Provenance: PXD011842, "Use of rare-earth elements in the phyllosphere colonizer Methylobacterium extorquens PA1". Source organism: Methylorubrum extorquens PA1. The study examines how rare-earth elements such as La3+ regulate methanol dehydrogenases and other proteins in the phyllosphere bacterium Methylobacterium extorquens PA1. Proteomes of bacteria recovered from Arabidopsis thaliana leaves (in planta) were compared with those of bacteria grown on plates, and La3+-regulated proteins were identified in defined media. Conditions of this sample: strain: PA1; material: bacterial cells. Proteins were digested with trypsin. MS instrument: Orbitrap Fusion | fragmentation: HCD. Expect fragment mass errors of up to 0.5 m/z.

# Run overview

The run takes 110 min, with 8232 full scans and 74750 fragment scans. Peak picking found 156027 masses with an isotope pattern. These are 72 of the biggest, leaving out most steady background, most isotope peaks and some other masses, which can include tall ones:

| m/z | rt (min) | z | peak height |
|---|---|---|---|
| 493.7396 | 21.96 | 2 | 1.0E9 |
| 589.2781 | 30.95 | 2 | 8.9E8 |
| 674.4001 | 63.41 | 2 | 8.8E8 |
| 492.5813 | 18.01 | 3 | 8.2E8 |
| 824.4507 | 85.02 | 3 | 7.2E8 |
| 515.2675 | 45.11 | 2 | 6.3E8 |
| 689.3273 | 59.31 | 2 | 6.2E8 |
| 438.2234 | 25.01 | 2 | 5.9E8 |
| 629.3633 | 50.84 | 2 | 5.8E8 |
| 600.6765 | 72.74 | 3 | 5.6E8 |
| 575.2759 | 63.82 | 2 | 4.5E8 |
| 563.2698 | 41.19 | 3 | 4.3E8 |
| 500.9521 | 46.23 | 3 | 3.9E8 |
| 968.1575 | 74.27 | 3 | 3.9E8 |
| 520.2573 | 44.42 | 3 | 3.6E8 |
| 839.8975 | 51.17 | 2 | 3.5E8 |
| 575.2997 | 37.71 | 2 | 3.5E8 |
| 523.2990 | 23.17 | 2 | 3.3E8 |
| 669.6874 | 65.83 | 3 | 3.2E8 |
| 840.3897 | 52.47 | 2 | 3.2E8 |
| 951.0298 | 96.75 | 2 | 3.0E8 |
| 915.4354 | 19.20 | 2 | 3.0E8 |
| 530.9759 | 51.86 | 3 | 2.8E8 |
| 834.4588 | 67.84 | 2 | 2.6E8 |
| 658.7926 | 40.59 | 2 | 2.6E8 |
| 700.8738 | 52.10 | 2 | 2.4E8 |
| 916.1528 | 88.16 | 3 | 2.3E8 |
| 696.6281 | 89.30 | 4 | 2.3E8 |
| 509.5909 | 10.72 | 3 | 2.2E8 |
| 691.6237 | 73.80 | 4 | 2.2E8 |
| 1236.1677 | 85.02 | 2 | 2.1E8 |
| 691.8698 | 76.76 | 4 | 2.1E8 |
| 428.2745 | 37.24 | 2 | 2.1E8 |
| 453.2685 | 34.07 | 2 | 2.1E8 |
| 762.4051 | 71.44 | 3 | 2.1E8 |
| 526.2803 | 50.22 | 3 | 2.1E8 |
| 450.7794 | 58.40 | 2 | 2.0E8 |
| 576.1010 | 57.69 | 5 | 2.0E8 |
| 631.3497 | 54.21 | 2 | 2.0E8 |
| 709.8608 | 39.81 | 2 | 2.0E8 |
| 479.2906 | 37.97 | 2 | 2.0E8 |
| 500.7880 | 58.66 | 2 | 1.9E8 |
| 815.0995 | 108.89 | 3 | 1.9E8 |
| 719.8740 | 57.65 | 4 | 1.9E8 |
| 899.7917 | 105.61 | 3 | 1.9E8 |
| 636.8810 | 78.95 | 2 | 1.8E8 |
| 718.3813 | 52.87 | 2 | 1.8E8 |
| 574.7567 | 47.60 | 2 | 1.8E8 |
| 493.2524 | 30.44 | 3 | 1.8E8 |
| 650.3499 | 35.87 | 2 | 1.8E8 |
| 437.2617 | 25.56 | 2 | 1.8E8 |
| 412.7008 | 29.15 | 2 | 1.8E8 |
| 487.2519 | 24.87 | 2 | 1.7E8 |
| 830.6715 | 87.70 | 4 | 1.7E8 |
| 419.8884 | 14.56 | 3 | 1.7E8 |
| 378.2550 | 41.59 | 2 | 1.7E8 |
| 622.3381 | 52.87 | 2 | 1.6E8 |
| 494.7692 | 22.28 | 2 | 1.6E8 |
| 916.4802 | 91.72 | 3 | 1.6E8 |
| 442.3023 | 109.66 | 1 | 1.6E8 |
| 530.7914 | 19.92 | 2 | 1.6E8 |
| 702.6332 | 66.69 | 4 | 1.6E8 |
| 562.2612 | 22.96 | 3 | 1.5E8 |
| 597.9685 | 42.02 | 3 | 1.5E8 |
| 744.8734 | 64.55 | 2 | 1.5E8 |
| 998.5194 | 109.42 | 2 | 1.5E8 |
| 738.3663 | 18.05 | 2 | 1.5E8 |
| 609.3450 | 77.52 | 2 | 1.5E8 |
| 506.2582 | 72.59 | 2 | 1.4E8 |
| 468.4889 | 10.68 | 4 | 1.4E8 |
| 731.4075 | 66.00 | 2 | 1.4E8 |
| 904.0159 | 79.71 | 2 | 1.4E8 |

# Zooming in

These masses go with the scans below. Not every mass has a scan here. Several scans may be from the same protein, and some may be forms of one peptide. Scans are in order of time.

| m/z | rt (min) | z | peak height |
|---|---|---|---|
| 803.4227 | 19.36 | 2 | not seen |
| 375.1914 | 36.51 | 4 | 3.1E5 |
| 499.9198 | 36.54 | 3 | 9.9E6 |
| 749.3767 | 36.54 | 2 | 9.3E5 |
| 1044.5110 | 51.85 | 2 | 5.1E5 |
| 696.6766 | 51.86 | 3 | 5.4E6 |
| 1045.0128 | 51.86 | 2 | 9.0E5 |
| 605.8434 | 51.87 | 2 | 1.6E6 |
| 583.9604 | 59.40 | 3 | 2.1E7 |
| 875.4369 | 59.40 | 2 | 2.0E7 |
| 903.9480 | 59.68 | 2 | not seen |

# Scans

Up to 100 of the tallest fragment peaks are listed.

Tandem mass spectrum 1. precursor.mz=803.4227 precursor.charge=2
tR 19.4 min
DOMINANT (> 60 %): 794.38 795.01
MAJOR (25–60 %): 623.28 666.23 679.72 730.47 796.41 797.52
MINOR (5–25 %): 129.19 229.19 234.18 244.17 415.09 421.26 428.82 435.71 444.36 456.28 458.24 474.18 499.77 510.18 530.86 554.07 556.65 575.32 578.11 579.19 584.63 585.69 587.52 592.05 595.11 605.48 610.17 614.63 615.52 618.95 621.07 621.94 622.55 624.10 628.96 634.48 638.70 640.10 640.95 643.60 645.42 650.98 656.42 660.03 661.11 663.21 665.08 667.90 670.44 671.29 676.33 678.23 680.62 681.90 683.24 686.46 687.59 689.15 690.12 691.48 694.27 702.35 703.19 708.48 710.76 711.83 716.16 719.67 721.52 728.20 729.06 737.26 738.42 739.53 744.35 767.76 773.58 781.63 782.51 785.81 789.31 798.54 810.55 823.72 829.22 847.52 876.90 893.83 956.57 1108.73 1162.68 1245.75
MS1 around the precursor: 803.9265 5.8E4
Annotated peaks: y1-H2O at 129.19; b12²⁺ at 623.28; y6 at 656.42; b6-H2O at 663.21; b14²⁺ at 730.47; prec-H2O²⁺ at 794.38; b7 at 796.41; b7 iso1 at 797.52; y8 at 810.55
Match: GQPIREDGPASHLTK [good]
From: Phospho-N-acetylmuramoyl-pentapeptide-transferase (mraY, B7KU72, Methylorubrum extorquens)

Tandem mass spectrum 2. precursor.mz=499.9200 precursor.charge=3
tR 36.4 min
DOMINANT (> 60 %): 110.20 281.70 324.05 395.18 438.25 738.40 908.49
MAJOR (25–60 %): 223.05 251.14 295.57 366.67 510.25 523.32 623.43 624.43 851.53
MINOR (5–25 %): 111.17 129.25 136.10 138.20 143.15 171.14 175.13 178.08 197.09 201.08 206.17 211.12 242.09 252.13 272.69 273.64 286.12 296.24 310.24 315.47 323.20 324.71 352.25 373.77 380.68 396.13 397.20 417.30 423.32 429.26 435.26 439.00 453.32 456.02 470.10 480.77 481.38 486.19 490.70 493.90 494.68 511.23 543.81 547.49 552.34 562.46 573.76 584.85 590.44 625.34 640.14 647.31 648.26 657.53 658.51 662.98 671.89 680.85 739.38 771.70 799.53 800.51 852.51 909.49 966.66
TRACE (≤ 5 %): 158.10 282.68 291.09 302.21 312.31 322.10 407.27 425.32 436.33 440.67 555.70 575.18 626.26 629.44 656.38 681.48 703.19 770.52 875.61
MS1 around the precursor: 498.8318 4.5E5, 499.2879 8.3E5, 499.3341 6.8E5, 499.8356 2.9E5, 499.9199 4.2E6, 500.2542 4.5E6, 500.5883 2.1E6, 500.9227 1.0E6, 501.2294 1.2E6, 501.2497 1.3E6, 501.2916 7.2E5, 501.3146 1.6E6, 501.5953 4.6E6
Annotated peaks: immonium H at 110.20; immonium Y at 136.10; y1-NH3 at 158.10; y1 at 175.13; b2 at 251.14; b5²⁺ at 295.57; b6²⁺ at 324.05; b3 at 352.25; b7²⁺ at 380.68; y3 at 395.18; y3 iso1 at 396.13; b8-H2O²⁺ at 429.26; b4-H2O at 435.26; b4-H2O iso1 at 436.33; b8²⁺ at 438.25; b4 at 453.32; prec-H2O³⁺ at 493.90; y4 at 510.25; y4 iso1 at 511.23; y9²⁺ at 523.32; b10²⁺ at 552.34; y10²⁺ at 573.76; b5 at 590.44; y5 at 623.43; b6 at 647.31; b6 iso1 at 648.26; y12-H2O²⁺ at 671.89; y12²⁺ at 680.85; y6 at 738.40; y6 iso1 at 739.38; y7 at 851.53; y7 iso1 at 852.51; b8 at 875.61; y8 at 908.49; y8 iso1 at 909.49
Match: HLTTHGLDIDGYR [firm]
From: Transcriptional regulator, Ros/MucR family (TK0001_0853, A0A1P8QNA9, Methylorubrum extorquens)

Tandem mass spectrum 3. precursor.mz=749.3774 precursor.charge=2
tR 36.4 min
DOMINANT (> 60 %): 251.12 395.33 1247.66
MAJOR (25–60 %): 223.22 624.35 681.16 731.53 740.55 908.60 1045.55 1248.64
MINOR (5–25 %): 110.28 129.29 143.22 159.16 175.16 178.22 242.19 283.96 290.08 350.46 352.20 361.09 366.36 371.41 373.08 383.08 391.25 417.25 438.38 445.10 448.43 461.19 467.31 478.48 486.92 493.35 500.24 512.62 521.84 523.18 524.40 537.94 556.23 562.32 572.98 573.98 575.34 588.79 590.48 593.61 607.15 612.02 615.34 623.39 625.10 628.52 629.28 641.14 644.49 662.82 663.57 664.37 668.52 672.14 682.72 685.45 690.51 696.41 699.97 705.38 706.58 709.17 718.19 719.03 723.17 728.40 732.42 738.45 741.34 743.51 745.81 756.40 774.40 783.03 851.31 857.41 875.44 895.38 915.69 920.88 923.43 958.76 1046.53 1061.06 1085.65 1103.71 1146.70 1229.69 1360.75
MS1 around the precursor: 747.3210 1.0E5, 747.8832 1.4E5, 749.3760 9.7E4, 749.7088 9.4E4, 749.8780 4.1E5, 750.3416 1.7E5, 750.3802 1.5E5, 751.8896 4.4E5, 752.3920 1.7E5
The same neutral mass as scan 2, in a different charge state and at about the same time. The peaks in common include scan 2's b8, y1, y3, y5, y6, y8, y10²⁺ and y12²⁺.
Annotated peaks: y1 at 175.16; a2 at 223.22; b2 at 251.12; b3 at 352.20; y3 at 395.33; y4-NH3 at 493.35; a5 at 562.32; y10²⁺ at 573.98; b5 at 590.48; y5 at 623.39; y11²⁺ at 624.35; y12-H2O²⁺ at 672.14; y12²⁺ at 681.16; y6 at 738.45; prec-H2O²⁺ at 740.55; b8 at 875.44; y8 at 908.60; y9 at 1045.55; y9 iso1 at 1046.53; b10-H2O at 1085.65; b10 at 1103.71; y10 at 1146.70; y11-H2O at 1229.69; y11 at 1247.66; y11 iso1 at 1248.64; y12 at 1360.75
Match: HLTTHGLDIDGYR [firm]
From: Transcriptional regulator, Ros/MucR family (TK0001_0853, A0A1P8QNA9, Methylorubrum extorquens)

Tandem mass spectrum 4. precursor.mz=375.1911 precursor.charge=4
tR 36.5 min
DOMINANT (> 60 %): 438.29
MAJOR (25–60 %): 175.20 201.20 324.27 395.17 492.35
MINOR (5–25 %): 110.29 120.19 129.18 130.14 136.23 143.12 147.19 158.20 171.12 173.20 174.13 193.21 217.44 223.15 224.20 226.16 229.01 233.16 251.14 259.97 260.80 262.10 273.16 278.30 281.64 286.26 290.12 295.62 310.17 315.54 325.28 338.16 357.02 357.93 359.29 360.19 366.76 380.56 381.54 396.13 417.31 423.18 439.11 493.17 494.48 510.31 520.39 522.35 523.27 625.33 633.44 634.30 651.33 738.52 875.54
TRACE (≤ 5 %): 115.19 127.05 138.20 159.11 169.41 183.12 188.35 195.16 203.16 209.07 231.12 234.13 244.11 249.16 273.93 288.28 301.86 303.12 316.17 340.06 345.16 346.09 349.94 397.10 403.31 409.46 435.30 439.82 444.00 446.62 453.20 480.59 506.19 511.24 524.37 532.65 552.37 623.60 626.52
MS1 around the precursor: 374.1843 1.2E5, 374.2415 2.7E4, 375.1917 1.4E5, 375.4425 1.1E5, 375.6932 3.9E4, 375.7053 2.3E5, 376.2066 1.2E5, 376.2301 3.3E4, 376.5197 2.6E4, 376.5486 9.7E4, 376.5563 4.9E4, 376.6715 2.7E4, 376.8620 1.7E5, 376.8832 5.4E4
Same neutral mass as scan 2, in a different charge state and at about the same time. Shared peaks include that scan's b4, b5²⁺, b8, b8²⁺, y1, y3, y4 and y6.
Annotated peaks: immonium Y at 136.23; y1-NH3 at 158.20; y1 at 175.20; a2 at 223.15; b2 at 251.14; b5²⁺ at 295.62; a3 or b6²⁺ at 324.27; y2 at 338.16; y3 at 395.17; y3 iso1 at 396.13; b8²⁺ at 438.29; b4 at 453.20; y4 at 510.31; y4 iso1 at 511.24; y6 at 738.52; b8 at 875.54
Match: HLTTHGLDIDGYR [firm]
From: Transcriptional regulator, Ros/MucR family (TK0001_0853, A0A1P8QNA9, Methylorubrum extorquens)

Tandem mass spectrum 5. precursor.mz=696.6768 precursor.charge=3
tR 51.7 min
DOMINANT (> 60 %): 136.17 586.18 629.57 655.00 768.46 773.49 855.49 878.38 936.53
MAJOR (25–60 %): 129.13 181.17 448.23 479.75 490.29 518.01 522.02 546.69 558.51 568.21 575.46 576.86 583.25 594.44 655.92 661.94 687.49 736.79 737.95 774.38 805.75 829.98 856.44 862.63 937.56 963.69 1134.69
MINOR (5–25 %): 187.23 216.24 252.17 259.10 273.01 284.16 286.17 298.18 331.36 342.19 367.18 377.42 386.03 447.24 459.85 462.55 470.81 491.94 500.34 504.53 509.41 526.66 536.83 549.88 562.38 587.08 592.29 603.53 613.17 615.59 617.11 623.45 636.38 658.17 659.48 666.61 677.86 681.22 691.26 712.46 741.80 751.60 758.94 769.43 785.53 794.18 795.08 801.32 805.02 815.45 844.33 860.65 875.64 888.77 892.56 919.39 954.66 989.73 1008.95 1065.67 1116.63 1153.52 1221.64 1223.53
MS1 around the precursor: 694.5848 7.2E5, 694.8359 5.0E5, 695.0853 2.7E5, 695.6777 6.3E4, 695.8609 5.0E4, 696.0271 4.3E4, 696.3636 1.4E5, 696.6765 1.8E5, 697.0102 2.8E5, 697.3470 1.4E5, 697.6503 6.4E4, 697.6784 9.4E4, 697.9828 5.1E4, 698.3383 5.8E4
Annotated peaks: a1 at 129.13; immonium Y at 136.17; b3 at 377.42; b4 at 490.29; b10²⁺ at 568.21; y11²⁺ at 576.86; y6 at 681.22; y14²⁺ at 751.60; y7 at 768.46; y7 iso1 at 769.43; b7 at 773.49; b7 iso1 at 774.38; y8 at 855.49; y8 iso1 at 856.44; b8 at 936.53; b8 iso1 at 937.56; y9 at 954.66; b10 at 1134.69
Match: RYGLPADYPTVSSNYSAAR [firm]
From: Transcriptional regulator, Ros/MucR family (TK0001_0853, A0A1P8QNA9, Methylorubrum extorquens)

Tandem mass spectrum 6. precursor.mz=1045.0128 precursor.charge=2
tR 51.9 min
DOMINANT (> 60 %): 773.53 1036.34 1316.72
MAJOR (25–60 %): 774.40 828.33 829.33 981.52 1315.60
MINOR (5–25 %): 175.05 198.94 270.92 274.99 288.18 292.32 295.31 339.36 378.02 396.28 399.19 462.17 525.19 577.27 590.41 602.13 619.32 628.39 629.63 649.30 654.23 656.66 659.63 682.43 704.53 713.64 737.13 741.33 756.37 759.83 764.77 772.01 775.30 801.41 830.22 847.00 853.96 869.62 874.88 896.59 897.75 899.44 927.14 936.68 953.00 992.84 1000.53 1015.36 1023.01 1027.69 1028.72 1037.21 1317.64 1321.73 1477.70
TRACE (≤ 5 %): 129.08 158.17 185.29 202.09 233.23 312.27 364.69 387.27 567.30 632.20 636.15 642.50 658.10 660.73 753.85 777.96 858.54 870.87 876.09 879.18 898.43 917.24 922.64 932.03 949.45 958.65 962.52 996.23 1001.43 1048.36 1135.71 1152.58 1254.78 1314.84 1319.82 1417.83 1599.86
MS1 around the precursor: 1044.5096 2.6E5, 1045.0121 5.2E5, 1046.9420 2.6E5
Annotated peaks: a1 at 129.08; y1-NH3 at 158.17; a2 at 292.32; y4-NH3 at 387.27; y5 at 567.30; y11²⁺ at 577.27; b7-NH3 at 756.37; b7 at 773.53; b7 iso1 at 774.40; b8 at 936.68; y11-NH3 at 1135.71; y11 at 1152.58; y12 at 1315.60
Match: RYGLPADYPTVSSNYSAAR via the M+1 peak [speculative]
From: Transcriptional regulator, Ros/MucR family (TK0001_0853, A0A1P8QNA9, Methylorubrum extorquens), if the peptide is right

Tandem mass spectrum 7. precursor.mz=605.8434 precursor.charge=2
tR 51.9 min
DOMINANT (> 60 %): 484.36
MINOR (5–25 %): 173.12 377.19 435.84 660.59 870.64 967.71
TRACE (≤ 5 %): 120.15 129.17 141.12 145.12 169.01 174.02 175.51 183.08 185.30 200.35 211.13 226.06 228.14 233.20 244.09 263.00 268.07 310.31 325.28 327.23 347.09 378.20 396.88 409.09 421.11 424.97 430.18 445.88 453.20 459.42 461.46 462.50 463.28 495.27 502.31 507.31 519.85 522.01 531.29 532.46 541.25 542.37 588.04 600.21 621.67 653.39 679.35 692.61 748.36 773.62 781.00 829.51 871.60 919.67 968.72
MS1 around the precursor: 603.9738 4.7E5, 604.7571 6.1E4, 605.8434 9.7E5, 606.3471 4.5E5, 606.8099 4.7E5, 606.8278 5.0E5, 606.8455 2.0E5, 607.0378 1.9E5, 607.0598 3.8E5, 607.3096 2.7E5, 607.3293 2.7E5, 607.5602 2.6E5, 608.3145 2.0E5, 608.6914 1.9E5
Annotated peaks: b2 at 173.12; b3 at 244.09; y8²⁺ at 435.84; y9²⁺ at 484.36; y10²⁺ at 519.85; y5 at 531.29; y5 iso1 at 532.46; y6 at 660.59; y7 at 773.62; y8 at 870.64; y8 iso1 at 871.60; y9 at 967.71; y9 iso1 at 968.72
Match: TAAPPLEAIATR [firm]
From: Adenosylmethionine-8-amino-7-oxononanoate aminotransferase (bioA, A0AAX3WJ41, Methylorubrum extorquens)

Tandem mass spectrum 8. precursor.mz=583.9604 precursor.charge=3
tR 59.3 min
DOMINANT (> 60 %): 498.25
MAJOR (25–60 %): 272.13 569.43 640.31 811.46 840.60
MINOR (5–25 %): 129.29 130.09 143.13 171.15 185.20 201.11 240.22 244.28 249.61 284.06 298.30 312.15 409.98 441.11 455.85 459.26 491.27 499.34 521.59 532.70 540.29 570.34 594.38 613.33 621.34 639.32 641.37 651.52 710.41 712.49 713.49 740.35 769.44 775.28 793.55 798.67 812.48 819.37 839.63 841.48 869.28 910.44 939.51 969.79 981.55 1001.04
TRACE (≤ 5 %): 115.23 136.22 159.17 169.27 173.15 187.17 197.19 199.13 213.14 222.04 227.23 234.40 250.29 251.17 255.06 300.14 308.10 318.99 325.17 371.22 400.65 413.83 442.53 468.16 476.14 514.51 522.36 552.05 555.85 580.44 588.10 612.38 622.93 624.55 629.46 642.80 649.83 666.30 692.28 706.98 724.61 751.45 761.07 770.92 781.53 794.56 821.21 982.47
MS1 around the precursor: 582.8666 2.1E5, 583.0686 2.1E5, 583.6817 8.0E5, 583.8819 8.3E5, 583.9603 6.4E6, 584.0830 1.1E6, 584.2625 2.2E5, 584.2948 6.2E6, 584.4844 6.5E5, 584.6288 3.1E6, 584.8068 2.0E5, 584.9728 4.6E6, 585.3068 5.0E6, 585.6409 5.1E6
Annotated peaks: b2 at 143.13; y3²⁺ at 201.11; y4²⁺ at 249.61; y2 or b3 at 272.13; b9²⁺ at 455.85; y4 at 498.25; y4 iso1 at 499.34; y5 at 569.43; y5 iso1 at 570.34; y6 at 640.31; y6 iso1 at 641.37; b7 at 712.49; b7 iso1 at 713.49; y7 at 769.44; b8 at 811.46; b8 iso1 at 812.48; b9 at 910.44; y9 at 939.51; b10 at 981.55; b10 iso1 at 982.47
Match: AAEPVDEVVAEAAPEPR [firm]
From: Transcriptional regulator, Ros/MucR family (TK0001_0853, A0A1P8QNA9, Methylorubrum extorquens)

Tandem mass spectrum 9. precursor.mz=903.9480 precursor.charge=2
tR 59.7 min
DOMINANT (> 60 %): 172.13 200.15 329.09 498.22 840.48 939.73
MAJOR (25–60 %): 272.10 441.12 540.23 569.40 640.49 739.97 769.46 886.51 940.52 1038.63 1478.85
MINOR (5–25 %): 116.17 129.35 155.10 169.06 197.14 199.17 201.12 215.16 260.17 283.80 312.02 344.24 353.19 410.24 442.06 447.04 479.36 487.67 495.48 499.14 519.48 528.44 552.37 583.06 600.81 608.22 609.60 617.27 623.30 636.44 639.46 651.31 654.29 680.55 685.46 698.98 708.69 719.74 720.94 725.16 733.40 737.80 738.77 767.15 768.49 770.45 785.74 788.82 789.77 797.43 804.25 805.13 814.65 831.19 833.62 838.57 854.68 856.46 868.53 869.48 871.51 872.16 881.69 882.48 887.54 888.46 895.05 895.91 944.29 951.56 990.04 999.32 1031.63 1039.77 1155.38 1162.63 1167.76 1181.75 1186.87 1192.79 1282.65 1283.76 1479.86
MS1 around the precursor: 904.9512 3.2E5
Compared with scan 8, the neutral mass is about 57.02 Da heavier. Shared peaks include scan 8's y4, y5, y6 and y9. Shifted by that mass: that scan's b2 to 200.15, b8 to 868.53.
Annotated peaks: a2 at 172.13; b2 at 200.15; y2 at 272.10; b3 at 329.09; y4 at 498.22; y4 iso1 at 499.14; y5-NH3 at 552.37; y5 at 569.40; y6 at 640.49; y14²⁺ at 739.97; y7 or b7 at 769.46; y8 at 840.48; b8 at 868.53; b8 iso1 at 869.48; prec-H2O²⁺ at 895.05; y9 at 939.73; y10 at 1038.63; y10 iso1 at 1039.77; y11 at 1167.76; y12 at 1282.65; y12 iso1 at 1283.76; y14 at 1478.85; y14 iso1 at 1479.86
Match: (+57.02)-AAEPVDEVVAEAAPEPR [good]
From: Transcriptional regulator, Ros/MucR family (TK0001_0853, A0A1P8QNA9, Methylorubrum extorquens)

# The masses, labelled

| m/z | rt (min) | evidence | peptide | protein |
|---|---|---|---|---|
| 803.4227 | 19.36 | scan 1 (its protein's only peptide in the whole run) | GQPIREDGPASHLTK | mraY (rests on one peptide) |
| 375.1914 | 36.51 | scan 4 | HLTTHGLDIDGYR | Transcriptional regulator, Ros/MucR family (A0A1P8QNA9) |
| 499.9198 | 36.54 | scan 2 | HLTTHGLDIDGYR | Transcriptional regulator, Ros/MucR family (A0A1P8QNA9) |
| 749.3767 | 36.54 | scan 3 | HLTTHGLDIDGYR | Transcriptional regulator, Ros/MucR family (A0A1P8QNA9) |
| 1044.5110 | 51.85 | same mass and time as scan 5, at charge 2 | RYGLPADYPTVSSNYSAAR | Transcriptional regulator, Ros/MucR family (A0A1P8QNA9) |
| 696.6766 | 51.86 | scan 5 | RYGLPADYPTVSSNYSAAR | Transcriptional regulator, Ros/MucR family (A0A1P8QNA9) |
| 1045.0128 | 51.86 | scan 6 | RYGLPADYPTVSSNYSAAR via the M+1 peak (only a guess) | Transcriptional regulator, Ros/MucR family (A0A1P8QNA9), if the peptide is right |
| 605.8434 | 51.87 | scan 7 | TAAPPLEAIATR | bioA |
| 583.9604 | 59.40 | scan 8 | AAEPVDEVVAEAAPEPR | Transcriptional regulator, Ros/MucR family (A0A1P8QNA9) |
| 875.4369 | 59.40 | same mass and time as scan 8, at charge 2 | AAEPVDEVVAEAAPEPR | Transcriptional regulator, Ros/MucR family (A0A1P8QNA9) |
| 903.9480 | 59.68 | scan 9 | (+57.02)-AAEPVDEVVAEAAPEPR | Transcriptional regulator, Ros/MucR family (A0A1P8QNA9) |

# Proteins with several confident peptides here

- Scans 2, 3, 4, 5, 8 and 9: 3 peptides of Transcriptional regulator, Ros/MucR family (TK0001_0853, A0A1P8QNA9, Methylorubrum extorquens). These scans cover residues 91-103, 105-123 and 143-159 of its 177 residues. Scan 6 may belong here too.